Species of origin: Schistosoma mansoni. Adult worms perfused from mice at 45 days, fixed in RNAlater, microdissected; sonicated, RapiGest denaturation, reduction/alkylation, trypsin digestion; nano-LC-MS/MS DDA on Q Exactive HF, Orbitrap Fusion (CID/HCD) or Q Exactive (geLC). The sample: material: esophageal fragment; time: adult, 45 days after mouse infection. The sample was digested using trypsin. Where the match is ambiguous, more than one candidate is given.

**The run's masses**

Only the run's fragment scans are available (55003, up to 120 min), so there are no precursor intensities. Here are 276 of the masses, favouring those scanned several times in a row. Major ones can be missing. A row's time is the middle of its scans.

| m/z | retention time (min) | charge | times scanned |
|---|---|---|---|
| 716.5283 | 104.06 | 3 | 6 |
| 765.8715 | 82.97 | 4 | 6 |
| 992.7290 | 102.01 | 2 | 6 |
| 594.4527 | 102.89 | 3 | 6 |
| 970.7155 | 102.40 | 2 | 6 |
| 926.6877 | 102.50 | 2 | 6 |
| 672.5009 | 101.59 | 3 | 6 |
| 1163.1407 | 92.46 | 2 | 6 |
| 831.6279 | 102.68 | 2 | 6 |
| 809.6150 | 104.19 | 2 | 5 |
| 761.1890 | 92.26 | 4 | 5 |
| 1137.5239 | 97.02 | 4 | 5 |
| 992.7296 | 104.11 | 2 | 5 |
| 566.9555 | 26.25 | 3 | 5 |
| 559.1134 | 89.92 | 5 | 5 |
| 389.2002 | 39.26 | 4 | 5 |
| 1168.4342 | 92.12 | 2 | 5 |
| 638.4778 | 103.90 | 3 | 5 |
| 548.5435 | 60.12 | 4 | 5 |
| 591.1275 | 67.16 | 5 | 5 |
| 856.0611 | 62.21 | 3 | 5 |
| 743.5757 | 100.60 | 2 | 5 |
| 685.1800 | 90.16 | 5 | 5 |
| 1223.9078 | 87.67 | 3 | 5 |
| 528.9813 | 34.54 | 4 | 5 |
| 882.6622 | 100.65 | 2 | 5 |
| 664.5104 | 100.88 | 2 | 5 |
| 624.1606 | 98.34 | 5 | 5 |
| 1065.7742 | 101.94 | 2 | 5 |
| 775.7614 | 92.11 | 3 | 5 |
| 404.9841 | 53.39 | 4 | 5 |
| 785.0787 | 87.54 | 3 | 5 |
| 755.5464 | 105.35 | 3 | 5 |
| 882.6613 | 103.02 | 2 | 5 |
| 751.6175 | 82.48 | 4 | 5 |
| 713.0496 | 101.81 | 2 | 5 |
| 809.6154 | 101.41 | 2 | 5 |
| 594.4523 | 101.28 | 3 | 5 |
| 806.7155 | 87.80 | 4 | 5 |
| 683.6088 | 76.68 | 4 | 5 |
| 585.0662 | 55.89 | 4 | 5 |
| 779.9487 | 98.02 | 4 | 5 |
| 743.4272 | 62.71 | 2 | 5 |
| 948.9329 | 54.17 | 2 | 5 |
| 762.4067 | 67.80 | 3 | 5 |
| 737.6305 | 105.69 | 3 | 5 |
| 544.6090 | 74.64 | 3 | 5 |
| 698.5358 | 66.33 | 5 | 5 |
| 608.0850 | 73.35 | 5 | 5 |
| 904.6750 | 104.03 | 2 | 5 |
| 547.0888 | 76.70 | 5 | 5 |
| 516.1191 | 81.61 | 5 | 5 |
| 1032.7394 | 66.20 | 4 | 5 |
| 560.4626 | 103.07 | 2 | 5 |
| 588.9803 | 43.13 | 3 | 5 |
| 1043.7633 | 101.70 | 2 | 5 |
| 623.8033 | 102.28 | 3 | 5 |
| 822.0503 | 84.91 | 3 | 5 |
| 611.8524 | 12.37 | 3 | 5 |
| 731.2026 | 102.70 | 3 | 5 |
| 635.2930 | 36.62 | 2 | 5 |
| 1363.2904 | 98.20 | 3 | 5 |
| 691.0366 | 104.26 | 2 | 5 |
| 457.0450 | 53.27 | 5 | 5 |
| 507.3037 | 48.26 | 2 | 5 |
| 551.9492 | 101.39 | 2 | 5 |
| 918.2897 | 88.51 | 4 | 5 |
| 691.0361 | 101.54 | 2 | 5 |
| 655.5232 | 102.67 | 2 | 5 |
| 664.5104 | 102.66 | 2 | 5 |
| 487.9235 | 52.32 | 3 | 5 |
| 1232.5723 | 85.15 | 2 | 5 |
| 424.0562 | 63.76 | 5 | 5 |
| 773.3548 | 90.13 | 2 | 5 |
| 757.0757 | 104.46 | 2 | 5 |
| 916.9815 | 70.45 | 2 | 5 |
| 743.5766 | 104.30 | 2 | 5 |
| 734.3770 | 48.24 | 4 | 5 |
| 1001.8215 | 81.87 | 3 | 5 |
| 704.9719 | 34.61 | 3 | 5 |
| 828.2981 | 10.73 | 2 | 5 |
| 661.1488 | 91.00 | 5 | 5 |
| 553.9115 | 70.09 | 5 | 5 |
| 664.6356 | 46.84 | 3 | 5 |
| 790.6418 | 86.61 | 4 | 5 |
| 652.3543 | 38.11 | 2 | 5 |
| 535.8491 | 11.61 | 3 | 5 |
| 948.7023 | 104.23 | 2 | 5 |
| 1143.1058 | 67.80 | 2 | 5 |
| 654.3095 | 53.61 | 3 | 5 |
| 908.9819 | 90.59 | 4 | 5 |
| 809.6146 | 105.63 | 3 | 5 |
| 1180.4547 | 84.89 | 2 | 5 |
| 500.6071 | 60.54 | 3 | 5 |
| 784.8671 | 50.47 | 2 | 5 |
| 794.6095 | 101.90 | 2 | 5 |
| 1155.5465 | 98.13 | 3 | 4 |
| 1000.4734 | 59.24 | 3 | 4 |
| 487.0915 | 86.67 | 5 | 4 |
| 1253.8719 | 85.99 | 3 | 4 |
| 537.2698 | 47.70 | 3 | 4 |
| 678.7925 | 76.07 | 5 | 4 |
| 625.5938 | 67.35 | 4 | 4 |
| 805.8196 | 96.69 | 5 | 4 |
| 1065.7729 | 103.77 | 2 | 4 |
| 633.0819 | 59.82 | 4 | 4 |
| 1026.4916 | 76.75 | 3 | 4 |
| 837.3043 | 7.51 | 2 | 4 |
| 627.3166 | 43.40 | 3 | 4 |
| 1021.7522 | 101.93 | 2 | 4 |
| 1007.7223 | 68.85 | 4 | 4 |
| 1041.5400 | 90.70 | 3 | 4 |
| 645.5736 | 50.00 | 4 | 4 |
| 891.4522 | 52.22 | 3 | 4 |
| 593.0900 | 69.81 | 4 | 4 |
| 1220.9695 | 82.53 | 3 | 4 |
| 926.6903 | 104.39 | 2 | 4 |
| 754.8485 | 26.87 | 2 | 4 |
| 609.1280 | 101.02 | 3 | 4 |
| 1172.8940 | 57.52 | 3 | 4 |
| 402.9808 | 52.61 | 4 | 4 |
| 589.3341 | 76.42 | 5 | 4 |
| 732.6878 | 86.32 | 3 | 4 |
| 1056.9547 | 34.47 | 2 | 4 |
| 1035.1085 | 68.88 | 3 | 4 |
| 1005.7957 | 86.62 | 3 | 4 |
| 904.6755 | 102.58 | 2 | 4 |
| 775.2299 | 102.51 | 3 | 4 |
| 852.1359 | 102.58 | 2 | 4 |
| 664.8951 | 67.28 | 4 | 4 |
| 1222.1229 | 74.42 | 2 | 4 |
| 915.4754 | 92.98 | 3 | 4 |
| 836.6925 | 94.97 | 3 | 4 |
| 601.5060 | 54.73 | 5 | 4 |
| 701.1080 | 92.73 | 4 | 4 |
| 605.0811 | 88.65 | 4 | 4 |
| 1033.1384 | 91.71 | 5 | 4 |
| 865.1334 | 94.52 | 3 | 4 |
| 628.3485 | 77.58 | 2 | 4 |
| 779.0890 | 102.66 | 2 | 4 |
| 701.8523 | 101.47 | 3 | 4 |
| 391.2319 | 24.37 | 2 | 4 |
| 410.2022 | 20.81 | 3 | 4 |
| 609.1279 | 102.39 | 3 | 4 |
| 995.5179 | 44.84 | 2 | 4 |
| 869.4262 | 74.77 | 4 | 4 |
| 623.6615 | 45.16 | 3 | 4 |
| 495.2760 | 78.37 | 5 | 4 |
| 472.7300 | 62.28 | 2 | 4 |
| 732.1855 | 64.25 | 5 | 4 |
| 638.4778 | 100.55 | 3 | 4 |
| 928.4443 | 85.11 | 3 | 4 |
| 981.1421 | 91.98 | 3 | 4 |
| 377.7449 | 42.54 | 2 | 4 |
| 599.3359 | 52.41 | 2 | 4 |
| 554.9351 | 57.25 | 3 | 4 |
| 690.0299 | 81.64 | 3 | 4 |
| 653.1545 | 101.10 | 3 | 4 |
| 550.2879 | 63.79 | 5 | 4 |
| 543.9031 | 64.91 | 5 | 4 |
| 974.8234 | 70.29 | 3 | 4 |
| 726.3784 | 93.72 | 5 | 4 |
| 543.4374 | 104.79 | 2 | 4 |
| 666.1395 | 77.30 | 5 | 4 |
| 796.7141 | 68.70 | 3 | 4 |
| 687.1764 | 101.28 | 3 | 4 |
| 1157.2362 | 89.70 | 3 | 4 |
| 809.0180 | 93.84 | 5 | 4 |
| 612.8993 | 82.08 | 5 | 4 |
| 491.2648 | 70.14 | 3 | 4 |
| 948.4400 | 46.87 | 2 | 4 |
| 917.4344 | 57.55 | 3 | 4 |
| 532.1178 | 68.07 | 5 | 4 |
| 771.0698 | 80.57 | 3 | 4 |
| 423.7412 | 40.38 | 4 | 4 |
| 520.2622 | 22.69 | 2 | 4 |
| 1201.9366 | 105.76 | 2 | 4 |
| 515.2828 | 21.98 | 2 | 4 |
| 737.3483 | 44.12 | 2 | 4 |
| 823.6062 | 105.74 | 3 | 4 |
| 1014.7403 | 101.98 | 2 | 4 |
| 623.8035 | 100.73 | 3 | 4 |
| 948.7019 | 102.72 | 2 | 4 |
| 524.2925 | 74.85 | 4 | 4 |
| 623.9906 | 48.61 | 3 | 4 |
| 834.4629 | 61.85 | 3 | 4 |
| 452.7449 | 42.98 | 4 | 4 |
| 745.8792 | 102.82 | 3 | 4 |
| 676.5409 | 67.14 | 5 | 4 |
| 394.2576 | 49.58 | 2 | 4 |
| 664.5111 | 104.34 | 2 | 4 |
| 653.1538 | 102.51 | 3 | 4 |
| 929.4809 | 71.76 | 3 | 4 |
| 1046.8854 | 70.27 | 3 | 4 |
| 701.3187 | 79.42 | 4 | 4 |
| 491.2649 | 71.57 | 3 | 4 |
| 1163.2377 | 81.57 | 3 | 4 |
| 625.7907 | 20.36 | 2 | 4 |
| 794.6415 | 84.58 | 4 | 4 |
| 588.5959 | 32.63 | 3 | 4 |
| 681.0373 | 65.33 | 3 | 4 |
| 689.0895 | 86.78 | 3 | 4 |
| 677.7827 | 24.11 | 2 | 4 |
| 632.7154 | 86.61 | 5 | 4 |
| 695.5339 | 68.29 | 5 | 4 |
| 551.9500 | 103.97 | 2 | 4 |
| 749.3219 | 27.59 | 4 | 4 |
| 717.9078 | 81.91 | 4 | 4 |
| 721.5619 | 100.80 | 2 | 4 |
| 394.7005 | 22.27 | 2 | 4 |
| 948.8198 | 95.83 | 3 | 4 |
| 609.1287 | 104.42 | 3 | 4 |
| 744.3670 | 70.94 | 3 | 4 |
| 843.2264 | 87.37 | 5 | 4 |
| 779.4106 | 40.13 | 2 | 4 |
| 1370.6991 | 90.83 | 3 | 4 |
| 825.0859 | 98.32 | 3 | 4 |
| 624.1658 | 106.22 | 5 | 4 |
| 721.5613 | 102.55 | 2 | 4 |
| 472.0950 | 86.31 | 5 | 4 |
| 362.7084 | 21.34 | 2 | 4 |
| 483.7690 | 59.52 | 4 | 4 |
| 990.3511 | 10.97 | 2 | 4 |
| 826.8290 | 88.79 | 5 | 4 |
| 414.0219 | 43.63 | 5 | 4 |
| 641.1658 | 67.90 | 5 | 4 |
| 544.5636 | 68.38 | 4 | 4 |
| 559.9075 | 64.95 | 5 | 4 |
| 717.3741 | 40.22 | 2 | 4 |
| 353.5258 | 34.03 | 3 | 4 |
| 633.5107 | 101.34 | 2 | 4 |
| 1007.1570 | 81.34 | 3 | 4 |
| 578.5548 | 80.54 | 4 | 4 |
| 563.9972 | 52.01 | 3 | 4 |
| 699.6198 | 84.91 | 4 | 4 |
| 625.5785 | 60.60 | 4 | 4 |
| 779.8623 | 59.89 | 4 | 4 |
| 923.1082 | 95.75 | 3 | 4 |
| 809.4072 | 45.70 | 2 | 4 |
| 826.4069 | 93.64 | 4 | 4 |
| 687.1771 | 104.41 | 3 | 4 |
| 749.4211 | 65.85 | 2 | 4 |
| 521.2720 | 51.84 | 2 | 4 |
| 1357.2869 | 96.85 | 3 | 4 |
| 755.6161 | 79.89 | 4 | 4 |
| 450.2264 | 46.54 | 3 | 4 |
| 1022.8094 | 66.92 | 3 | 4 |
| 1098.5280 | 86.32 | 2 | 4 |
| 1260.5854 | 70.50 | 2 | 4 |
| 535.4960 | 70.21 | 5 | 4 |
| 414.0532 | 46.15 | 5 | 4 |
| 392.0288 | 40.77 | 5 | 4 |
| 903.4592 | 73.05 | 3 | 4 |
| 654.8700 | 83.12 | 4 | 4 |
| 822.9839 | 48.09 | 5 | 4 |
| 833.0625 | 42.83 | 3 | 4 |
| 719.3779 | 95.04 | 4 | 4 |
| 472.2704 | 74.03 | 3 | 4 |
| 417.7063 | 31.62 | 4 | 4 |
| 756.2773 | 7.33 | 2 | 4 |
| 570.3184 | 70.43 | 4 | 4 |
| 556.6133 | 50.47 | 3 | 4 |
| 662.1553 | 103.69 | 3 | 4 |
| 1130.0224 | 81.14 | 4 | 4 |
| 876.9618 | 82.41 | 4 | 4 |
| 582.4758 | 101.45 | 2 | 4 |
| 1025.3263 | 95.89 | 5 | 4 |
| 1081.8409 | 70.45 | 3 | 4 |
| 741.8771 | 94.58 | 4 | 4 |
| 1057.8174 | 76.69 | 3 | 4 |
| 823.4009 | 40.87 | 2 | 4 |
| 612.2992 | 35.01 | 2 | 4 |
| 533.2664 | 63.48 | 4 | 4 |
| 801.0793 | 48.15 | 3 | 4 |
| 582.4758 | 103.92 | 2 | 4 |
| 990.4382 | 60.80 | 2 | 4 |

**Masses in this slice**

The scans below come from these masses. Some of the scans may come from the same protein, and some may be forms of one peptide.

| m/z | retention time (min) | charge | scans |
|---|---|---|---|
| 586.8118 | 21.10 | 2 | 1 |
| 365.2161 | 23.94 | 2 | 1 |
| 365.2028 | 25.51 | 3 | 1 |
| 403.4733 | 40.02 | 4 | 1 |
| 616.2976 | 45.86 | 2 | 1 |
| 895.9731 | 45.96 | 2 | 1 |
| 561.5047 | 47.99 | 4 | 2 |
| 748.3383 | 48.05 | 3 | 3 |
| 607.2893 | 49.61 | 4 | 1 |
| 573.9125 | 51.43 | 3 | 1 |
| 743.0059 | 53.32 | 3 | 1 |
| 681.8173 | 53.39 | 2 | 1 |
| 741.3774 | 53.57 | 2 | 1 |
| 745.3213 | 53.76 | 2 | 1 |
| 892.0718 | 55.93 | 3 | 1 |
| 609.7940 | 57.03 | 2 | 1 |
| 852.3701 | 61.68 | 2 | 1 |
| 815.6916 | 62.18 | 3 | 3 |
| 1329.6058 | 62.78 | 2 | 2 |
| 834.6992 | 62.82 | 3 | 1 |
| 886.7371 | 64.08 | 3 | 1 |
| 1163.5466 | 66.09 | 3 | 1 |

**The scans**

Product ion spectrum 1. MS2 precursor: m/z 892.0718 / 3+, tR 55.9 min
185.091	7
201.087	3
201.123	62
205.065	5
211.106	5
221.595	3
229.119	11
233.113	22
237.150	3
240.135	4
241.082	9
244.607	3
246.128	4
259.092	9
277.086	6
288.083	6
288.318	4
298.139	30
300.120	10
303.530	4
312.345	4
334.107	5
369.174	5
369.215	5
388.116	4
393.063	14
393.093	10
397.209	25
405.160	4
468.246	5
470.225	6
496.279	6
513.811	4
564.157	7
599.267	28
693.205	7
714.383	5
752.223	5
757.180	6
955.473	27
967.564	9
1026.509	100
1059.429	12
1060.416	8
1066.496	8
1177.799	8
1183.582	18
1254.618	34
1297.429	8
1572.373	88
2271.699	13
Assignment: EVPSN[Deamidated]GLEKEVAPAEVVDDGM[Oxidation]EEVD
Certainty: 0.45
Could also be: EVPSN[Deamidated]GLEKEVAP[Oxidation]AEVVDDGMEEVD [0.10]
Source protein: Putative heat shock protein (A0A3Q0KHG3), if the peptide is right
Peaks accounted for, taking the likeliest candidate: {"233.113": "y(2)", "229.119": "b(2)", "955.473": "b(9)", "1183.582": "b(11)", "1254.618": "b(12)", "211.106": "b(2)-H2O", "1066.496": "b(10)-H2O", "201.123": "a(2)", "240.135": "int(APA)", "288.083": "int(DDG)", "298.139": "int(PAE)", "300.120": "int(PSN[Deamidated])", "334.107": "int(GM[Oxidation]E)", "369.174": "int(APAE)", "397.209": "int(EVAP)", "470.225": "int(PSN[Deamidated]GL)", "496.279": "int(PAEVV)", "599.267": "int(PSN[Deamidated]GLE)"}

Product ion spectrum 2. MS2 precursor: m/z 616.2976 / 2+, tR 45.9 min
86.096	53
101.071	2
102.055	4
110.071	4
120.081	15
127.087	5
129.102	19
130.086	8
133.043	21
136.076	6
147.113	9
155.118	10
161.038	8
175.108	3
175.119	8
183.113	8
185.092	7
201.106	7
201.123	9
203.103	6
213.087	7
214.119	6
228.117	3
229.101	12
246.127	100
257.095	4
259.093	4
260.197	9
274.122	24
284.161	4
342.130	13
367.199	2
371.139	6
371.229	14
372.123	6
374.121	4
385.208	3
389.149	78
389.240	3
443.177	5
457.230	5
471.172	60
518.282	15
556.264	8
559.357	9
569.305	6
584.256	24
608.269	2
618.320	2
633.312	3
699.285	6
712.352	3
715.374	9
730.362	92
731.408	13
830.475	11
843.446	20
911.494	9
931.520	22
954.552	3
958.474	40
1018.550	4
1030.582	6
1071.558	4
Assignment: C[Carbamidomethyl]LDIPDEEIK
Certainty: 0.99
Could also be: -
Source protein: Putative heat shock protein (A0A3Q0KHG3)
Peaks accounted for: {"147.113": "y(1)", "260.197": "y(2)", "389.240": "y(3)", "518.282": "y(4)", "633.312": "y(5)", "730.362": "y(6)", "843.446": "y(7)", "958.474": "y(8)", "1071.558": "y(9)", "274.122": "b(2)", "389.149": "b(3)", "129.102": "y(1)-H2O", "130.086": "y(1)-NH3", "371.229": "y(3)-H2O", "712.352": "y(6)-H2O", "371.139": "b(3)-H2O", "133.043": "a(1)", "246.127": "a(2)", "185.092": "int(PD-CO)", "213.087": "int(PD)", "259.093": "int(EE)", "342.130": "int(PDE)", "374.121": "int(DEE)", "471.172": "int(PDEE)", "584.256": "int(PDEEI)", "86.096": "imm. L/I", "102.055": "imm. E"}

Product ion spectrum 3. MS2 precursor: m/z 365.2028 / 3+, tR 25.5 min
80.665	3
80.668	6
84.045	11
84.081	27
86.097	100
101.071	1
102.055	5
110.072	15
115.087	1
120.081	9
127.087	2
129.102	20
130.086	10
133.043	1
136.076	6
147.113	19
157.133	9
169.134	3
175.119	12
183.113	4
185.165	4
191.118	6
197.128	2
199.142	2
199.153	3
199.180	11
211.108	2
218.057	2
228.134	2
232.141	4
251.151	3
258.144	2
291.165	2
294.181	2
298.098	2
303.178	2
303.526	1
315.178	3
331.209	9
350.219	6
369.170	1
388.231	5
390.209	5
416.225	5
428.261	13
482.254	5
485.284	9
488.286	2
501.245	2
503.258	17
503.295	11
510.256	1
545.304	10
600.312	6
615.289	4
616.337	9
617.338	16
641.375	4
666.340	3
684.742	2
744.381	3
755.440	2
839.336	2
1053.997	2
Assignment: ASRLRGDYR
Certainty: 0.50
Could also be: -
Source protein: Midasin (A0A5K4FCW8), if the peptide is right
Peaks accounted for: {"175.119": "y(1)", "666.340": "y(5)", "390.209": "y(6)++", "315.178": "b(3)", "428.261": "b(4)", "641.375": "b(6)", "503.258": "y(8)-NH3++", "86.097": "imm. L/I", "136.076": "imm. Y"}

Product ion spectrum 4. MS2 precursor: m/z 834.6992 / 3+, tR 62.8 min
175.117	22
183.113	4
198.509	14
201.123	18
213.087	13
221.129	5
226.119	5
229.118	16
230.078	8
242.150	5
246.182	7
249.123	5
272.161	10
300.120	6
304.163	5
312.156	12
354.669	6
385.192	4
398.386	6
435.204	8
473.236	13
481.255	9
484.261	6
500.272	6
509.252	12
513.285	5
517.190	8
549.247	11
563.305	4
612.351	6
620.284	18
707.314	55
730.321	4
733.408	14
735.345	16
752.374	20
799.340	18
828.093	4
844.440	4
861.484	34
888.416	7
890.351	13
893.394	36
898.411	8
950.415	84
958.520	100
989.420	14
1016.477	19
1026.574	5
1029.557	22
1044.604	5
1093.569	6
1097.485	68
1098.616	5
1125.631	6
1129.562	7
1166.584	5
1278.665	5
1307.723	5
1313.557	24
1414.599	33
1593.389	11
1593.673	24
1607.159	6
Assignment: [Carbamidomethyl]-LTNSPC[Carbamidomethyl]C[Carbamidomethyl]VVTSEFGWSANMER
Certainty: 0.70
Could also be: -
Source protein: Putative heat shock protein (A0A3Q0KHG3), if the peptide is right
Peaks accounted for: {"175.117": "y(1)", "304.163": "y(2)", "435.204": "y(3)", "549.247": "y(4)", "620.284": "y(5)", "707.314": "y(6)", "893.394": "y(7)", "950.415": "y(8)", "1097.485": "y(9)", "1313.557": "y(11)", "1414.599": "y(12)", "272.161": "b(2)", "473.236": "b(4)", "730.321": "b(6)", "890.351": "b(7)", "989.420": "b(8)", "183.113": "int(VT-H2O)", "201.123": "int(VT)", "517.190": "int(PC[Carbamidomethyl]C[Carbamidomethyl]V)"}

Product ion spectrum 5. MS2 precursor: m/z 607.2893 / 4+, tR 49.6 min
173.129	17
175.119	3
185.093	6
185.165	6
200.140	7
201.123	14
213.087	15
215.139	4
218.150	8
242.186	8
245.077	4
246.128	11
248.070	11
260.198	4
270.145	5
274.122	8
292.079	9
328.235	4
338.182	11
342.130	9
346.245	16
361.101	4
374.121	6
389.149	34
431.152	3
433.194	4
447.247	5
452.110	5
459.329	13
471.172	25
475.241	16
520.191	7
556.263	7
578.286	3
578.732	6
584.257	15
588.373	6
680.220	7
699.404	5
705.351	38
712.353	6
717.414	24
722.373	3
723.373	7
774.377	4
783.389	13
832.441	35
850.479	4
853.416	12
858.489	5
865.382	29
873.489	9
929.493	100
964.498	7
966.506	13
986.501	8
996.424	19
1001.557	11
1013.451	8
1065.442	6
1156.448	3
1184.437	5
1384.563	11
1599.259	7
Assignment: SIHHMVC[Carbamidomethyl]MC[Carbamidomethyl]LDIPDEEIKAK
Certainty: 0.99
Could also be: -
Source protein: Putative heat shock protein (A0A3Q0KHG3)
Peaks accounted for: {"218.150": "y(2)", "346.245": "y(3)", "459.329": "y(4)", "588.373": "y(5)", "717.414": "y(6)", "832.441": "y(7)", "929.493": "y(8)", "201.123": "b(2)", "338.182": "b(3)", "475.241": "b(4)", "705.351": "b(6)", "865.382": "b(7)", "433.194": "b(7)++", "996.424": "b(8)", "1156.448": "b(9)", "578.732": "b(9)++", "1384.563": "b(11)", "200.140": "y(2)-H2O", "328.235": "y(3)-H2O", "699.404": "y(6)-H2O", "173.129": "a(2)", "447.247": "a(4)", "185.093": "int(PD-CO)", "213.087": "int(PD)", "242.186": "int(IK)", "245.077": "int(DE)", "246.128": "int(C[Carbamidomethyl]L-CO)", "274.122": "int(C[Carbamidomethyl]L)", "292.079": "int(C[Carbamidomethyl]M)", "342.130": "int(PDE)", "374.121": "int(DEE)", "389.149": "int(C[Carbamidomethyl]LD)", "452.110": "int(C[Carbamidomethyl]MC[Carbamidomethyl])", "471.172": "int(PDEE)", "520.191": "int(MC[Carbamidomethyl]LD)", "584.257": "int(PDEEI)", "712.353": "int(PDEEIK)"}

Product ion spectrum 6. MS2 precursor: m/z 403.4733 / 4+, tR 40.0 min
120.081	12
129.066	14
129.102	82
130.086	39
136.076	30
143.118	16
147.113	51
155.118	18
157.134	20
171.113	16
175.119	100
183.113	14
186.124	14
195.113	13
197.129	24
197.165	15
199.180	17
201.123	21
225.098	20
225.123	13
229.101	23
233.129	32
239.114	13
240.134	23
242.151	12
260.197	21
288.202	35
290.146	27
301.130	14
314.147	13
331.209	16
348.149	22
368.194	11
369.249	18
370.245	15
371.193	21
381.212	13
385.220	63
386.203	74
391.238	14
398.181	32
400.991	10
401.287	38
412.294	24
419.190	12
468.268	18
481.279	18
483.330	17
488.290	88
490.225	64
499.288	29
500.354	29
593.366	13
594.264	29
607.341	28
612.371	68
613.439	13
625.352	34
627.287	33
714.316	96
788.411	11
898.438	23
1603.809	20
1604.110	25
Assignment: KQLELNPYHPMIK
Certainty: 0.99
Could also be: -
Source protein: Putative heat shock protein (A0A3Q0KHG3)
Peaks accounted for: {"147.113": "y(1)", "260.197": "y(2)", "391.238": "y(3)", "488.290": "y(4)", "625.352": "y(5)", "788.411": "y(6)", "370.245": "b(3)", "499.288": "b(4)", "612.371": "b(5)", "129.102": "y(1)-H2O", "130.086": "y(1)-NH3", "240.134": "b(2)-NH3", "120.081": "b(2)-H2O++", "481.279": "b(4)-H2O", "371.193": "int(QLE)", "398.181": "int(PYH)", "136.076": "imm. Y"}
Probable second peptide in the scan: HQNVDIVIIR, 3+, precursor 402.90. Ions: y(1) 175.119, y(2) 288.202, y(3) 401.287, y(4) 500.354, b(5) 594.264, y(5) 613.439

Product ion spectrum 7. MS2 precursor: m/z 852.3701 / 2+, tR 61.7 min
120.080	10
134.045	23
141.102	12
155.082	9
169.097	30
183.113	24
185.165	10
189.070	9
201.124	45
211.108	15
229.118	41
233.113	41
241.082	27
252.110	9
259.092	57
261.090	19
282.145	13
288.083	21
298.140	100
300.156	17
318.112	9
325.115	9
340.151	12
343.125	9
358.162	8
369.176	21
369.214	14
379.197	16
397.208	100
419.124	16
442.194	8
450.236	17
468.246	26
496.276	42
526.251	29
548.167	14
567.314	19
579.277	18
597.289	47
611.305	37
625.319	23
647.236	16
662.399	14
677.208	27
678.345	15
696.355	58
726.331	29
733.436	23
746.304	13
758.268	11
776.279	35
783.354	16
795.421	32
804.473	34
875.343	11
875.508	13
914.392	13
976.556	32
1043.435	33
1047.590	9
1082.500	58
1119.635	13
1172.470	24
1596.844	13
Assignment: EVAPAEVVDDGMEEVD
Certainty: 0.99
Could also be: -
Source protein: Putative heat shock protein (A0A3Q0KHG3)
Peaks accounted for: {"134.045": "y(1)", "233.113": "y(2)", "229.118": "b(2)", "300.156": "b(3)", "397.208": "b(4)", "468.246": "b(5)", "597.289": "b(6)", "696.355": "b(7)", "795.421": "b(8)", "1082.500": "b(11)", "776.279": "y(7)-H2O", "211.108": "b(2)-H2O", "282.145": "b(3)-H2O", "379.197": "b(4)-H2O", "450.236": "b(5)-H2O", "579.277": "b(6)-H2O", "678.345": "b(7)-H2O", "201.124": "a(2)", "369.214": "a(4)", "288.083": "int(DDG)", "298.140": "int(PAE)", "318.112": "int(GME)", "340.151": "int(EEV-H2O)", "358.162": "int(EEV)", "369.176": "int(APAE)", "419.124": "int(DDGM)", "496.276": "int(PAEVV)", "611.305": "int(PAEVVD)"}
Probable second peptide in the scan: HNVNLLNRPDGVDNTPGAGSGAGAAATAAAQLFVR, 4+, precursor 851.44. Ions: b(2) 252.110, y(5) 662.399, y(6) 733.436, y(7) 804.473, y(8) 875.508, y(9) 976.556, y(10) 1047.590

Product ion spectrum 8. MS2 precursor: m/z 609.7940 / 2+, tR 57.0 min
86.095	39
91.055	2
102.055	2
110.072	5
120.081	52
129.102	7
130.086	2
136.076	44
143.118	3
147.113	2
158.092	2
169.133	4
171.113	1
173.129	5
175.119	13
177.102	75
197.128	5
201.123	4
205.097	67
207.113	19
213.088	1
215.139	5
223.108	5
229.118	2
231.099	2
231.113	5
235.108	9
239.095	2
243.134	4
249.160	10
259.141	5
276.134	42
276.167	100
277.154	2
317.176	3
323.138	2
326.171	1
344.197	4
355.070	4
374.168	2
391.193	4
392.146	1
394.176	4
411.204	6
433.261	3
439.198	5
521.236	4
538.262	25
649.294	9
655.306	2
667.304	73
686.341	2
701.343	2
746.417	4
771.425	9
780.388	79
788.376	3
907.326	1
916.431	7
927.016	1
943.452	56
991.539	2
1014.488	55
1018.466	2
Assignment: GFAYIEFDTR
Certainty: 0.99
Could also be: -
Source protein: Putative polyadenylate binding protein (G4VPZ5)
Peaks accounted for: {"175.119": "y(1)", "276.167": "y(2)", "391.193": "y(3)", "538.262": "y(4)", "667.304": "y(5)", "780.388": "y(6)", "943.452": "y(7)", "1014.488": "y(8)", "205.097": "b(2)", "276.134": "b(3)", "439.198": "b(4)", "158.092": "y(1)-NH3", "259.141": "y(2)-NH3", "374.168": "y(3)-NH3", "521.236": "y(4)-NH3", "649.294": "y(5)-H2O", "177.102": "a(2)", "411.204": "a(4)", "207.113": "int(AY-CO)", "215.139": "int(IE-CO)", "235.108": "int(AY)", "243.134": "int(IE)", "249.160": "int(YI-CO)", "277.154": "int(YI)", "392.146": "int(EFD)", "86.095": "imm. L/I", "102.055": "imm. E", "120.081": "imm. F", "136.076": "imm. Y"}

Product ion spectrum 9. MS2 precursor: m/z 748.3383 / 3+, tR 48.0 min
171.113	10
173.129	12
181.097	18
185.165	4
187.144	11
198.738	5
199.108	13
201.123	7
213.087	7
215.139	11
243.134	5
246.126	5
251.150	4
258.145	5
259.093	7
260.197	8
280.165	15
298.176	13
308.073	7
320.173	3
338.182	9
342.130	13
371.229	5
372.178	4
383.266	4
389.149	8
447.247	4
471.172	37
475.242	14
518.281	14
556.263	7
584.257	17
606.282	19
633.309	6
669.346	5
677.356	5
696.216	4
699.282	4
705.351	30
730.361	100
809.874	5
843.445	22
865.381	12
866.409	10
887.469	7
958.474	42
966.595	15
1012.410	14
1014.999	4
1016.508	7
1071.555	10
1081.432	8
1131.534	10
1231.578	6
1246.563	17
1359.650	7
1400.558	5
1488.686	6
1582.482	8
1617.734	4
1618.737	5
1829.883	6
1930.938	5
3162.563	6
Relative to scan 5, the neutral mass is about 183.14 Da lighter. The peaks in common include that scan's b(2), b(3), b(4), b(6) and b(7).
Assignment: SIHHMVC[Carbamidomethyl]M[Oxidation]C[Carbamidomethyl]LDIPDEEIK
Certainty: 0.99
Could also be: -
Source protein: Putative heat shock protein (A0A3Q0KHG3)
Peaks accounted for: {"260.197": "y(2)", "518.281": "y(4)", "633.309": "y(5)", "730.361": "y(6)", "843.445": "y(7)", "958.474": "y(8)", "1071.555": "y(9)", "1231.578": "y(10)", "201.123": "b(2)", "338.182": "b(3)", "475.242": "b(4)", "606.282": "b(5)", "705.351": "b(6)", "865.381": "b(7)", "1012.410": "b(8)", "1400.558": "b(11)", "371.229": "y(3)-H2O", "320.173": "b(3)-H2O", "173.129": "a(2)", "447.247": "a(4)", "677.356": "a(6)", "213.087": "int(PD)", "243.134": "int(EI)", "251.150": "int(IH)", "259.093": "int(EE)", "308.073": "int(C[Carbamidomethyl]M[Oxidation])", "342.130": "int(PDE)", "372.178": "int(EEI)", "389.149": "int(C[Carbamidomethyl]LD)", "471.172": "int(PDEE)", "584.257": "int(PDEEI)"}
Probable second peptide in the scan: ITPTVIEEIDDENAREAAQK, 3+, precursor 748.05. Ions: b(2) 215.139, y(8) 887.469, y(9) 1016.508, y(10) 1131.534, y(11) 1246.563, y(12) 1359.650, y(13) 1488.686, y(14) 1617.734, y(16) 1829.883, y(17) 1930.938

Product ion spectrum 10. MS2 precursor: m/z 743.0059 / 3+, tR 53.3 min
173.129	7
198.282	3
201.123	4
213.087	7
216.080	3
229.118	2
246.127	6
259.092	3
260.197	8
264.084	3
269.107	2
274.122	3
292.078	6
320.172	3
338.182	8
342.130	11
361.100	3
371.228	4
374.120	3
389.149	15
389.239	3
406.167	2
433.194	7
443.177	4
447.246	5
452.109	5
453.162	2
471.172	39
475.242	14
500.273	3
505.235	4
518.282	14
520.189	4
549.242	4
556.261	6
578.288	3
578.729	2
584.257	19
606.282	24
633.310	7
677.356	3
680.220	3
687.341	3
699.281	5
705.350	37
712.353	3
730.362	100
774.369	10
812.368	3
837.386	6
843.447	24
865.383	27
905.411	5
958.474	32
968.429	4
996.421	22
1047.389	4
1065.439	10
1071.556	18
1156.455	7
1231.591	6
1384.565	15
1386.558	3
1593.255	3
Relative to scan 9, the neutral mass is about 16.00 Da lighter. Recurring here: scan 9's y(2), y(4), y(5), y(6), y(7), y(8), y(9) and y(10). Moved by the same mass: scan 9's b(8) to 996.421, b(11) to 1384.565.
Assignment: SIHHMVC[Carbamidomethyl]MC[Carbamidomethyl]LDIPDEEIK
Certainty: 0.99
Could also be: -
Source protein: Putative heat shock protein (A0A3Q0KHG3)
Peaks accounted for: {"260.197": "y(2)", "389.239": "y(3)", "518.282": "y(4)", "633.310": "y(5)", "730.362": "y(6)", "843.447": "y(7)", "958.474": "y(8)", "1071.556": "y(9)", "1231.591": "y(10)", "201.123": "b(2)", "338.182": "b(3)", "475.242": "b(4)", "606.282": "b(5)", "705.350": "b(6)", "865.383": "b(7)", "433.194": "b(7)++", "996.421": "b(8)", "1156.455": "b(9)", "578.729": "b(9)++", "1384.565": "b(11)", "371.228": "y(3)-H2O", "500.273": "y(4)-H2O", "712.353": "y(6)-H2O", "320.172": "b(3)-H2O", "229.118": "b(4)-H2O++", "687.341": "b(6)-H2O", "173.129": "a(2)", "447.246": "a(4)", "578.288": "a(5)", "677.356": "a(6)", "837.386": "a(7)", "968.429": "a(8)", "213.087": "int(PD)", "246.127": "int(C[Carbamidomethyl]L-CO)", "259.092": "int(EE)", "264.084": "int(C[Carbamidomethyl]M-CO)", "269.107": "int(HM)", "274.122": "int(C[Carbamidomethyl]L)", "292.078": "int(C[Carbamidomethyl]M)", "342.130": "int(PDE)", "374.120": "int(DEE)", "389.149": "int(C[Carbamidomethyl]LD)", "406.167": "int(HHM)", "452.109": "int(C[Carbamidomethyl]MC[Carbamidomethyl])", "471.172": "int(PDEE)", "505.235": "int(HHMV)", "520.189": "int(MC[Carbamidomethyl]LD)", "584.257": "int(PDEEI)"}

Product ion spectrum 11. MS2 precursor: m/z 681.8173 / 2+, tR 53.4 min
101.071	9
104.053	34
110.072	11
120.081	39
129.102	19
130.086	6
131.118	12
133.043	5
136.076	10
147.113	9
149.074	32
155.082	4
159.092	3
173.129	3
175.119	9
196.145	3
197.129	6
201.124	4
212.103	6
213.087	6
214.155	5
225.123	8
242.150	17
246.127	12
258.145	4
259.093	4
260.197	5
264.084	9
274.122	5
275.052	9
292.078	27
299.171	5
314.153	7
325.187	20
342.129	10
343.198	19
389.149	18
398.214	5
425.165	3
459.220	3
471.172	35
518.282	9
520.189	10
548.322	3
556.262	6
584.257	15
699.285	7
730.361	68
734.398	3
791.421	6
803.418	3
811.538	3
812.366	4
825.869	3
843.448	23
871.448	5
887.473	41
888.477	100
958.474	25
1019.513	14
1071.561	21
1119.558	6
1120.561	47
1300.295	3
Relative to scan 2, this peptide measures about 131.04 Da heavier. The peaks in common include that scan's y(1), y(2), y(4), y(6), y(7), y(8) and y(9). Shifted by that mass: scan 2's b(3) to 520.189 (b(4) here).
Assignment: MC[Carbamidomethyl]LDIPDEEIK
Certainty: 0.99
Could also be: -
Source protein: Putative heat shock protein (A0A3Q0KHG3)
Peaks accounted for: {"147.113": "y(1)", "260.197": "y(2)", "518.282": "y(4)", "730.361": "y(6)", "843.448": "y(7)", "958.474": "y(8)", "1071.561": "y(9)", "292.078": "b(2)", "520.189": "b(4)", "129.102": "y(1)-H2O", "130.086": "y(1)-NH3", "264.084": "a(2)", "342.129": "int(PDE)", "389.149": "int(C[Carbamidomethyl]LD)", "471.172": "int(PDEE)", "584.257": "int(PDEEI)", "104.053": "imm. M", "133.043": "imm. C(cam)"}

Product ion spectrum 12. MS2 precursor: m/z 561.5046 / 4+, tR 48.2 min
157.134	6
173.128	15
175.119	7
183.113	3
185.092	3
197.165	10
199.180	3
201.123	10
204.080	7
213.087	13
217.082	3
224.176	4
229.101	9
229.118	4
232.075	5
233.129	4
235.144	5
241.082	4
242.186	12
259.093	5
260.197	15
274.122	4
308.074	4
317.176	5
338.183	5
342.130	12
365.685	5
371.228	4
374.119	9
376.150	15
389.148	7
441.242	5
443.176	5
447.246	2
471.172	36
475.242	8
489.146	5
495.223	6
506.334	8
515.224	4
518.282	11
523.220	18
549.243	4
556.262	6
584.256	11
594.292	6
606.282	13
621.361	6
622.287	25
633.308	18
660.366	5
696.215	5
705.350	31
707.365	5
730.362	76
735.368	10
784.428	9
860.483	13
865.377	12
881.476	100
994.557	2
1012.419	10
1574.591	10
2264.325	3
Same neutral mass as scan 9, at another charge and at about the same time. The peaks in common include scan 9's b(5), b(6), b(7), b(8), y(2), y(4), y(5) and y(6).
Assignment: SIHHMVC[Carbamidomethyl]M[Oxidation]C[Carbamidomethyl]LDIPDEEIK
Certainty: 0.99
Could also be: -
Source protein: Putative heat shock protein (A0A3Q0KHG3)
Peaks accounted for: {"260.197": "y(2)", "518.282": "y(4)", "633.308": "y(5)", "730.362": "y(6)", "365.685": "y(6)++", "201.123": "b(2)", "338.183": "b(3)", "475.242": "b(4)", "606.282": "b(5)", "705.350": "b(6)", "865.377": "b(7)", "1012.419": "b(8)", "242.186": "y(2)-H2O", "371.228": "y(3)-H2O", "183.113": "b(2)-H2O", "229.118": "b(4)-H2O++", "173.128": "a(2)", "447.246": "a(4)", "342.130": "int(PDE)", "374.119": "int(DEE)", "389.148": "int(C[Carbamidomethyl]LD)", "471.172": "int(PDEE)", "584.256": "int(PDEEI)"}

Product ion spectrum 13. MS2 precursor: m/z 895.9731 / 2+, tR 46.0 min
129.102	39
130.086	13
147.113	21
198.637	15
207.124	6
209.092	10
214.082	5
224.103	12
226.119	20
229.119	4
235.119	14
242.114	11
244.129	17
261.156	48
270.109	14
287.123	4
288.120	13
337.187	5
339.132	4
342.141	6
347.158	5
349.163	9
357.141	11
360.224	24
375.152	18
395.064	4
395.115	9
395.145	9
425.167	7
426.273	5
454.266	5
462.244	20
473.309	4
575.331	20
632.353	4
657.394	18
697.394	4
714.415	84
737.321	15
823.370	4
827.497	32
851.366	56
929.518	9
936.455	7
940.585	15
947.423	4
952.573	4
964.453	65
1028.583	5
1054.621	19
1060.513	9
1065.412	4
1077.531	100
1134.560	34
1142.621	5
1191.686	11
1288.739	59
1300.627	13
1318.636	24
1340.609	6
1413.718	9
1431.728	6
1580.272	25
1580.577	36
Assignment: [Acetyl]-TSGSQPHNLIGPSLVNK
Certainty: 0.99
Could also be: -
Source protein: Putative tegumental protein; Tegumental antigen (A0A3Q0KHY3)
Peaks accounted for: {"147.113": "y(1)", "261.156": "y(2)", "360.224": "y(3)", "473.309": "y(4)", "657.394": "y(6)", "714.415": "y(7)", "827.497": "y(8)", "940.585": "y(9)", "1054.621": "y(10)", "1191.686": "y(11)", "1288.739": "y(12)", "288.120": "b(3)", "375.152": "b(4)", "737.321": "b(7)", "851.366": "b(8)", "964.453": "b(9)", "1077.531": "b(10)", "1134.560": "b(11)", "1318.636": "b(13)", "1431.728": "b(14)", "129.102": "y(1)-H2O", "130.086": "y(1)-NH3", "244.129": "y(2)-NH3", "697.394": "y(7)-NH3", "270.109": "b(3)-H2O", "357.141": "b(4)-H2O", "947.423": "b(9)-NH3", "1060.513": "b(10)-NH3", "1300.627": "b(13)-H2O", "1413.718": "b(14)-H2O", "347.158": "a(4)", "823.370": "a(8)", "936.455": "a(9)", "207.124": "int(PH-CO)", "224.103": "int(GPS-H2O)", "226.119": "int(QP)", "235.119": "int(PH)", "242.114": "int(GPS)", "349.163": "int(PHN)", "462.244": "int(PHNL)", "575.331": "int(PHNLI)", "632.353": "int(PHNLIG)"}

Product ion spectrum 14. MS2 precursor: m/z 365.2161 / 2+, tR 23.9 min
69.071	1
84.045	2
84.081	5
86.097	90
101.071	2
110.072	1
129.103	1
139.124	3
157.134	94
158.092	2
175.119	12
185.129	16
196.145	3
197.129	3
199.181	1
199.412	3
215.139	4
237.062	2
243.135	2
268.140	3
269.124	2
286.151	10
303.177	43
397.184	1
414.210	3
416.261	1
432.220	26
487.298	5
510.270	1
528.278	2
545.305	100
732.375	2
Assignment: ALIEAGR
Certainty: 0.95
Could also be: -
Source protein: Midasin (A0A5K4FCW8)
Peaks accounted for: {"175.119": "y(1)", "303.177": "y(3)", "432.220": "y(4)", "545.305": "y(5)", "185.129": "b(2)", "158.092": "y(1)-NH3", "286.151": "y(3)-NH3", "414.210": "y(4)-H2O", "528.278": "y(5)-NH3", "157.134": "a(2)", "215.139": "int(IE-CO)", "243.135": "int(IE)", "84.045": "imm. E-H2O", "86.097": "imm. L/I"}

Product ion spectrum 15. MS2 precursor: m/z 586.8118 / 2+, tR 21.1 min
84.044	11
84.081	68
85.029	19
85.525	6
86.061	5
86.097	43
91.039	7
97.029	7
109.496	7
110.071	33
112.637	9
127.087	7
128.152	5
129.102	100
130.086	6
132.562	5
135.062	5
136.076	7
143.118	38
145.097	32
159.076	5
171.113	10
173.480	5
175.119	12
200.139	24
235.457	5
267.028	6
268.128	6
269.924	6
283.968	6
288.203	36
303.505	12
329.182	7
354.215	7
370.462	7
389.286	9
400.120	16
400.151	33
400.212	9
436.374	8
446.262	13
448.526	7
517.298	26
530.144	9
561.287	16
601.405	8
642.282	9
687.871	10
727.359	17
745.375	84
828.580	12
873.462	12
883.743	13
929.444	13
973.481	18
Assignment: AKEVPSN[Deamidated]GLEK
Certainty: 0.99
Could also be: -
Source protein: Putative heat shock protein (A0A3Q0KHG3)
Peaks accounted for: {"446.262": "y(4)", "561.287": "y(5)", "745.375": "y(7)", "973.481": "y(9)", "200.139": "b(2)", "329.182": "b(3)", "727.359": "b(7)", "129.102": "y(1)-H2O", "130.086": "y(1)-NH3", "84.044": "imm. E-H2O", "84.081": "imm. K-NH3", "86.097": "imm. L/I"}

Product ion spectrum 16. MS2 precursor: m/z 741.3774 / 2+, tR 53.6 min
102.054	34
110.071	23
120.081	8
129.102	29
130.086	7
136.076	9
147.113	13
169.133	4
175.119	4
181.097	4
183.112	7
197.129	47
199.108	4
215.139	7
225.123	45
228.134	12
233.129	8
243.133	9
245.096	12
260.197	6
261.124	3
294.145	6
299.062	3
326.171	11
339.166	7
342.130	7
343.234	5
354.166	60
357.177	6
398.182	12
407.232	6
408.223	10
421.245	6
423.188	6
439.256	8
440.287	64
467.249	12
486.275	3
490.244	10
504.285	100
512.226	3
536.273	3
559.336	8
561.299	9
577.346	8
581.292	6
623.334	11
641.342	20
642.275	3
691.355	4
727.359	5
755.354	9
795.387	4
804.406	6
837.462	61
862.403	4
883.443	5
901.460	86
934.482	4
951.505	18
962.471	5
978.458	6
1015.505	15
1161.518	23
Assignment: [Gln->pyro-Glu]-QLELNPYHPM[Oxidation]IK
Certainty: 0.99
Could also be: -
Source protein: Putative heat shock protein (A0A3Q0KHG3)
Peaks accounted for: {"147.113": "y(1)", "260.197": "y(2)", "407.232": "y(3)", "504.285": "y(4)", "641.342": "y(5)", "804.406": "y(6)", "901.460": "y(7)", "1015.505": "y(8)", "225.123": "b(2)", "354.166": "b(3)", "467.249": "b(4)", "581.292": "b(5)", "129.102": "y(1)-H2O", "130.086": "y(1)-NH3", "343.234": "y(3)-CH4SO", "440.287": "y(4)-CH4SO", "486.275": "y(4)-H2O", "577.346": "y(5)-CH4SO", "837.462": "y(7)-CH4SO", "951.505": "y(8)-CH4SO", "197.129": "a(2)", "326.171": "a(3)", "439.256": "a(4)", "215.139": "int(LE-CO)", "228.134": "int(LN)", "233.129": "int(PY-CO)", "243.133": "int(LE)", "245.096": "int(PM[Oxidation])", "261.124": "int(PY)", "339.166": "int(ELN-H2O)", "357.177": "int(ELN)", "398.182": "int(PYH)", "512.226": "int(NPYH)", "755.354": "int(PYHPM[Oxidation]I)", "102.054": "imm. E", "110.071": "imm. H", "136.076": "imm. Y"}

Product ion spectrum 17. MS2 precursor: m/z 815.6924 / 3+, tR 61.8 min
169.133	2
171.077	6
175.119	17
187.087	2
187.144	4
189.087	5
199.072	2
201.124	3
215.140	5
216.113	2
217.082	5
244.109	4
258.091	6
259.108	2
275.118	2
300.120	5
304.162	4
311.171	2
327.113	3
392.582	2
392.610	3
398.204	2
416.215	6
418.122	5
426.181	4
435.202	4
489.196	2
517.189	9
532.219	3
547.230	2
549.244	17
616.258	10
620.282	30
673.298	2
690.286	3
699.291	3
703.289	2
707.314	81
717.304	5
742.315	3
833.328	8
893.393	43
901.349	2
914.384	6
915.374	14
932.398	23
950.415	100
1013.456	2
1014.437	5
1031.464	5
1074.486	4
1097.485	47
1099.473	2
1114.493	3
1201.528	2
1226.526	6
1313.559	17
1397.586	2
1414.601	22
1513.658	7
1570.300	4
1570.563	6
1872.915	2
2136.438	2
Assignment: LTNSPC[Carbamidomethyl]C[Carbamidomethyl]VVTSEFGWSANMER
Certainty: 0.99
Could also be: -
Source protein: Putative heat shock protein (A0A3Q0KHG3)
Peaks accounted for: {"175.119": "y(1)", "304.162": "y(2)", "435.202": "y(3)", "549.244": "y(4)", "620.282": "y(5)", "707.314": "y(6)", "893.393": "y(7)", "950.415": "y(8)", "1097.485": "y(9)", "1226.526": "y(10)", "1313.559": "y(11)", "1414.601": "y(12)", "215.140": "b(2)", "416.215": "b(4)", "673.298": "b(6)", "833.328": "b(7)", "932.398": "b(8)", "1031.464": "b(9)", "532.219": "y(4)-NH3", "690.286": "y(6)-NH3", "1397.586": "y(12)-NH3", "699.291": "y(12)-NH3++", "311.171": "b(3)-H2O", "398.204": "b(4)-H2O", "914.384": "b(8)-H2O", "915.374": "b(8)-NH3", "1013.456": "b(9)-H2O", "1014.437": "b(9)-NH3", "1114.493": "b(10)-H2O", "1201.528": "b(11)-H2O", "187.144": "a(2)", "171.077": "int(TS-H2O)", "189.087": "int(TS)", "199.072": "int(SE-H2O)", "201.124": "int(VT)", "216.113": "int(GW-CO)", "217.082": "int(SE)", "244.109": "int(GW)", "258.091": "int(PC[Carbamidomethyl])", "418.122": "int(PC[Carbamidomethyl]C[Carbamidomethyl])", "517.189": "int(PC[Carbamidomethyl]C[Carbamidomethyl]V)", "616.258": "int(PC[Carbamidomethyl]C[Carbamidomethyl]VV)", "717.304": "int(PC[Carbamidomethyl]C[Carbamidomethyl]VVT)"}

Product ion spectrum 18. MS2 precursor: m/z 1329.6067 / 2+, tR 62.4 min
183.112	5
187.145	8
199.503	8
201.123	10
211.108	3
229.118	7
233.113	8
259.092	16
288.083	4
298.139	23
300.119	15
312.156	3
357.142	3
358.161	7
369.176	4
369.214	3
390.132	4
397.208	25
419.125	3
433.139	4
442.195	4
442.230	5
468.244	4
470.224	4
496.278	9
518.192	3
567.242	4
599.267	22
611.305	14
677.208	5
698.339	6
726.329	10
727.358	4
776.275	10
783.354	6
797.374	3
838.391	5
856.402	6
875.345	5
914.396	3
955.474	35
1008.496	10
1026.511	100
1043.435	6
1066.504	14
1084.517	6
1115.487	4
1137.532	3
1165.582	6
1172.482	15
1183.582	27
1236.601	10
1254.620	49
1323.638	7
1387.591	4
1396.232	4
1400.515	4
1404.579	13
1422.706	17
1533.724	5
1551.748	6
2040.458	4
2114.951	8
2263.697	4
Against scan 7, this peptide measures about 954.47 Da heavier. Recurring here: that scan's b(2) and y(2). Shifted by that mass: that scan's b(3) to 1254.620 (b(12) here), b(5) to 1422.706 (b(14) here), b(6) to 1551.748 (b(15) here).
Assignment: EVPSN[Deamidated]GLEKEVAPAEVVDDGMEEVD
Certainty: 0.85
Could also be: -
Source protein: Putative heat shock protein (A0A3Q0KHG3)
Peaks accounted for: {"233.113": "y(2)", "1404.579": "y(13)", "229.118": "b(2)", "698.339": "b(7)", "955.474": "b(9)", "1084.517": "b(10)", "1183.582": "b(11)", "1254.620": "b(12)", "1422.706": "b(14)", "1551.748": "b(15)", "776.275": "y(7)-H2O", "211.108": "b(2)-H2O", "567.242": "b(6)-H2O", "1066.504": "b(10)-H2O", "1165.582": "b(11)-H2O", "1236.601": "b(12)-H2O", "1533.724": "b(15)-H2O", "201.123": "a(2)", "288.083": "int(DDG)", "298.139": "int(PAE)", "300.119": "int(PSN[Deamidated])", "357.142": "int(PSN[Deamidated]G)", "358.161": "int(EEV)", "369.176": "int(APAE)", "390.132": "int(MEE)", "397.208": "int(EVAP)", "419.125": "int(DDGM)", "433.139": "int(DGME)", "470.224": "int(PSN[Deamidated]GL)", "496.278": "int(PAEVV)", "599.267": "int(PSN[Deamidated]GLE)", "611.305": "int(PAEVVD)"}

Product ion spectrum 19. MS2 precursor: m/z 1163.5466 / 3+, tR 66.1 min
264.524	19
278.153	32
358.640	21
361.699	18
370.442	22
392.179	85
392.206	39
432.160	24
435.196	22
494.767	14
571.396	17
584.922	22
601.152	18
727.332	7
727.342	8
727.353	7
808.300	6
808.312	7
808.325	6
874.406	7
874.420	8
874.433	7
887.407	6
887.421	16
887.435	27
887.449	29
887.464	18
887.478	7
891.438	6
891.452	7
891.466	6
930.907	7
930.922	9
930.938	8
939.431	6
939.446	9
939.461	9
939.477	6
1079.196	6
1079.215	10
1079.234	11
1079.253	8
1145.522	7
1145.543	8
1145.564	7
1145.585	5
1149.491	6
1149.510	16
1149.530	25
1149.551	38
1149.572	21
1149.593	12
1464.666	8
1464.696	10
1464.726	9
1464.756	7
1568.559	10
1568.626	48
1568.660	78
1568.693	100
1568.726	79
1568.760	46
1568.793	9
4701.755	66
Assignment: not identified

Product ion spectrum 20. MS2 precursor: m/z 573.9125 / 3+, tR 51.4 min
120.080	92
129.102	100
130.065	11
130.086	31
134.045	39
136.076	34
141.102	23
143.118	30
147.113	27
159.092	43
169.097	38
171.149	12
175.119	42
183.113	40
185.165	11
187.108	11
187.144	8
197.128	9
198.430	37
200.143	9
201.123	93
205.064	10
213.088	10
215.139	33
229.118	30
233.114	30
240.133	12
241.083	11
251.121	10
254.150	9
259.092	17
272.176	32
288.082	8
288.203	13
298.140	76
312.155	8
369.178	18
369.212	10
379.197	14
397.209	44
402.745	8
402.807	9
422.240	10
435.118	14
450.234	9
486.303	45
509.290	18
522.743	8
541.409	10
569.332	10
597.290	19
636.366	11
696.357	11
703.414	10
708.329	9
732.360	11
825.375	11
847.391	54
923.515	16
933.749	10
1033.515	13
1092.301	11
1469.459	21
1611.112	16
Relative to scan 7, the neutral mass is about 15.99 Da heavier. Recurring here: scan 7's b(2), b(4), b(6), b(7), y(1) and y(2).
Assignment: EVAPAEVVDDGM[Oxidation]EEVD
Certainty: 0.90
Could also be: -
Source protein: Putative heat shock protein (A0A3Q0KHG3)
Peaks accounted for: {"134.045": "y(1)", "233.114": "y(2)", "229.118": "b(2)", "397.209": "b(4)", "597.290": "b(6)", "696.357": "b(7)", "379.197": "b(4)-H2O", "450.234": "b(5)-H2O", "201.123": "a(2)", "369.212": "a(4)"}

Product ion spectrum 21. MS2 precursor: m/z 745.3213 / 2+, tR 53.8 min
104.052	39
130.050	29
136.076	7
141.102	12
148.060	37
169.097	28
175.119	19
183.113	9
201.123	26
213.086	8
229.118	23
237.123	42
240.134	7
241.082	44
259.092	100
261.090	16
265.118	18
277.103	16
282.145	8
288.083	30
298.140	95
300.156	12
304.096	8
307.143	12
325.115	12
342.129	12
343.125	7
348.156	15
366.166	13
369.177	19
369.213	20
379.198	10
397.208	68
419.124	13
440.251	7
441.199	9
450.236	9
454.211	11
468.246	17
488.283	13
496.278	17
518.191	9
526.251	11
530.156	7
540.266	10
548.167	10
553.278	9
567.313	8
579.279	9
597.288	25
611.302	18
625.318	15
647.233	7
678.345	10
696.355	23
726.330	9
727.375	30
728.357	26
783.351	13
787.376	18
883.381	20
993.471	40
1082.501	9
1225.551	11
Relative to scan 7, the neutral mass is about 214.10 Da lighter. Shared peaks include scan 7's b(2), b(3), b(4), b(5), b(6), b(7) and b(11).
Assignment: EVAPAEVVDDGMEE
Certainty: 0.99
Could also be: -
Source protein: Putative heat shock protein (A0A3Q0KHG3)
Peaks accounted for: {"148.060": "y(1)", "277.103": "y(2)", "229.118": "b(2)", "300.156": "b(3)", "397.208": "b(4)", "468.246": "b(5)", "597.288": "b(6)", "696.355": "b(7)", "1082.501": "b(11)", "130.050": "y(1)-H2O", "259.092": "y(2)-H2O", "282.145": "b(3)-H2O", "379.198": "b(4)-H2O", "450.236": "b(5)-H2O", "579.279": "b(6)-H2O", "678.345": "b(7)-H2O", "201.123": "a(2)", "369.213": "a(4)", "440.251": "a(5)", "240.134": "int(APA)", "288.083": "int(DDG)", "298.140": "int(PAE)", "304.096": "int(DGM)", "369.177": "int(APAE)", "419.124": "int(DDGM)", "496.278": "int(PAEVV)", "611.302": "int(PAEVVD)", "104.052": "imm. M"}

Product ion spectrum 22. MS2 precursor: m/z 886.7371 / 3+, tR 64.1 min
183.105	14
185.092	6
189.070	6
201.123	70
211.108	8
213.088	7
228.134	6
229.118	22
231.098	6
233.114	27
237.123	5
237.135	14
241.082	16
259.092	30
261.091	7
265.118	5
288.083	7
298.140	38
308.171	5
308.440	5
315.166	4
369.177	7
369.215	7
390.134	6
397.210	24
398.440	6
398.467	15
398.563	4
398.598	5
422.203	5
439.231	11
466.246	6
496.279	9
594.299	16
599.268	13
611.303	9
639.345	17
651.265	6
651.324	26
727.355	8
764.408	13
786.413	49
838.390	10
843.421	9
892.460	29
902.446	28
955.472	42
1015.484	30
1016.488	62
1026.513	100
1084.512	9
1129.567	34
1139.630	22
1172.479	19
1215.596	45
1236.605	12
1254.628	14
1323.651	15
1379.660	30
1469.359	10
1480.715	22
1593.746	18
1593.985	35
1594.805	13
The same neutral mass as scan 18, at another charge, but 2 min later. The peaks in common include that scan's b(2), b(9), b(10), b(12) and y(2).
Assignment: EVPSN[Deamidated]GLEKEVAPAEVVDDGMEEVD
Certainty: 0.55
Could also be: -
Source protein: Putative heat shock protein (A0A3Q0KHG3), if the peptide is right
Peaks accounted for: {"233.114": "y(2)", "229.118": "b(2)", "955.472": "b(9)", "1084.512": "b(10)", "1254.628": "b(12)", "211.108": "b(2)-H2O", "1236.605": "b(12)-H2O", "201.123": "a(2)"}

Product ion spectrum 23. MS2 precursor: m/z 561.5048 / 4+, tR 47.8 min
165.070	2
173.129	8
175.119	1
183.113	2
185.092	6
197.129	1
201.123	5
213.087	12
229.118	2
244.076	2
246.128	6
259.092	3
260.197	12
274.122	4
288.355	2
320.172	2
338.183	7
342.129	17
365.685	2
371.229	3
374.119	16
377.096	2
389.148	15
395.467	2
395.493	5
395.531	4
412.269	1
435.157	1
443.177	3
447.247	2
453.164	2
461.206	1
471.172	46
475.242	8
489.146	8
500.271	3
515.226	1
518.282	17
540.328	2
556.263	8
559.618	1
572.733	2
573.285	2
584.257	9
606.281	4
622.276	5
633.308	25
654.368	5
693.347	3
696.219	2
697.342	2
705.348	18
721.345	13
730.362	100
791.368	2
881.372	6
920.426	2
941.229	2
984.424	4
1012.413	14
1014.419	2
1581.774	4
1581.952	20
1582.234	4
The same precursor as scan 12 and at about the same time. A modification may sit on another residue here, which would move the fragments between the two sites. Recurring here: scan 12's b(3), b(4), b(8), y(2), y(4), y(5), y(6) and y(6)++.
Assignment: SIHHM[Oxidation]VC[Carbamidomethyl]MC[Carbamidomethyl]LDIPDEEIK
Certainty: 0.90
Could also be: SIHHMVC[Carbamidomethyl]M[Oxidation]C[Carbamidomethyl]LDIPDEEIK [0.10]
Source protein: Putative heat shock protein (A0A3Q0KHG3)
Peaks accounted for, taking the likeliest candidate: {"260.197": "y(2)", "518.282": "y(4)", "633.308": "y(5)", "730.362": "y(6)", "365.685": "y(6)++", "201.123": "b(2)", "338.183": "b(3)", "475.242": "b(4)", "622.276": "b(5)", "721.345": "b(6)", "881.372": "b(7)", "1012.413": "b(8)", "371.229": "y(3)-H2O", "500.271": "y(4)-H2O", "183.113": "b(2)-H2O", "320.172": "b(3)-H2O", "229.118": "b(4)-H2O++", "173.129": "a(2)", "447.247": "a(4)", "693.347": "a(6)", "984.424": "a(8)", "185.092": "int(PD-CO)", "213.087": "int(PD)", "246.128": "int(C[Carbamidomethyl]L-CO)", "259.092": "int(EE)", "274.122": "int(C[Carbamidomethyl]L)", "342.129": "int(PDE)", "374.119": "int(DEE)", "389.148": "int(C[Carbamidomethyl]LD)", "471.172": "int(PDEE)", "584.257": "int(PDEEI)"}

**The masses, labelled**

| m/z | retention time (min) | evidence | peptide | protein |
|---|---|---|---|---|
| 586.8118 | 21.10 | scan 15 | AKEVPSN[Deamidated]GLEK | Putative heat shock protein (A0A3Q0KHG3) |
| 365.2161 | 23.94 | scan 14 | ALIEAGR | Midasin (A0A5K4FCW8) |
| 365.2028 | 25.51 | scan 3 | ASRLRGDYR (uncertain) | Midasin (A0A5K4FCW8), if the peptide is right |
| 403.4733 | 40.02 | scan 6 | KQLELNPYHPMIK | Putative heat shock protein (A0A3Q0KHG3) |
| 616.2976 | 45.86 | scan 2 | C[Carbamidomethyl]LDIPDEEIK | Putative heat shock protein (A0A3Q0KHG3) |
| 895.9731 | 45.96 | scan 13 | [Acetyl]-TSGSQPHNLIGPSLVNK | Putative tegumental protein; Tegumental antigen (A0A3Q0KHY3) |
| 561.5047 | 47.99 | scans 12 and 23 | SIHHMVC[Carbamidomethyl]M[Oxidation]C[Carbamidomethyl]LDIPDEEIK | Putative heat shock protein (A0A3Q0KHG3) |
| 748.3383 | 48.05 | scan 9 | SIHHMVC[Carbamidomethyl]M[Oxidation]C[Carbamidomethyl]LDIPDEEIK | Putative heat shock protein (A0A3Q0KHG3) |
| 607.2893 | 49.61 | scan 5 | SIHHMVC[Carbamidomethyl]MC[Carbamidomethyl]LDIPDEEIKAK | Putative heat shock protein (A0A3Q0KHG3) |
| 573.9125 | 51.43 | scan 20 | EVAPAEVVDDGM[Oxidation]EEVD | Putative heat shock protein (A0A3Q0KHG3) |
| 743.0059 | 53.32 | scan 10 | SIHHMVC[Carbamidomethyl]MC[Carbamidomethyl]LDIPDEEIK | Putative heat shock protein (A0A3Q0KHG3) |
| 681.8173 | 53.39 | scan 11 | MC[Carbamidomethyl]LDIPDEEIK | Putative heat shock protein (A0A3Q0KHG3) |
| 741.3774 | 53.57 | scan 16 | [Gln->pyro-Glu]-QLELNPYHPM[Oxidation]IK | Putative heat shock protein (A0A3Q0KHG3) |
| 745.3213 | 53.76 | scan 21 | EVAPAEVVDDGMEE | Putative heat shock protein (A0A3Q0KHG3) |
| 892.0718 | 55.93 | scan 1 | EVPSN[Deamidated]GLEKEVAPAEVVDDGM[Oxidation]EEVD (only a guess) | Putative heat shock protein (A0A3Q0KHG3), if the peptide is right |
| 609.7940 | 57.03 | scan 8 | GFAYIEFDTR | Putative polyadenylate binding protein (G4VPZ5) |
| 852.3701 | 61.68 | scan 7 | EVAPAEVVDDGMEEVD | Putative heat shock protein (A0A3Q0KHG3) |
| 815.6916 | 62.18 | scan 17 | LTNSPC[Carbamidomethyl]C[Carbamidomethyl]VVTSEFGWSANMER | Putative heat shock protein (A0A3Q0KHG3) |
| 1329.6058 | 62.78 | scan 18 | EVPSN[Deamidated]GLEKEVAPAEVVDDGMEEVD | Putative heat shock protein (A0A3Q0KHG3) |
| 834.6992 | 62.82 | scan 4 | [Carbamidomethyl]-LTNSPC[Carbamidomethyl]C[Carbamidomethyl]VVTSEFGWSANMER (uncertain) | Putative heat shock protein (A0A3Q0KHG3), if the peptide is right |
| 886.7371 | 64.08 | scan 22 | EVPSN[Deamidated]GLEKEVAPAEVVDDGMEEVD (uncertain) | Putative heat shock protein (A0A3Q0KHG3), if the peptide is right |
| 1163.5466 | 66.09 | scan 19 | unlabelled | - |

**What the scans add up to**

- Scans 2, 5, 6, 7, 9, 10, 11, 12, 15, 16, 17, 18, 20, 21 and 23: 11 peptides of Putative heat shock protein (A0A3Q0KHG3). These scans cover residues 579-599, 619-631 and 674-718 of its 718 residues. Scans 1, 4 and 22 may belong here too.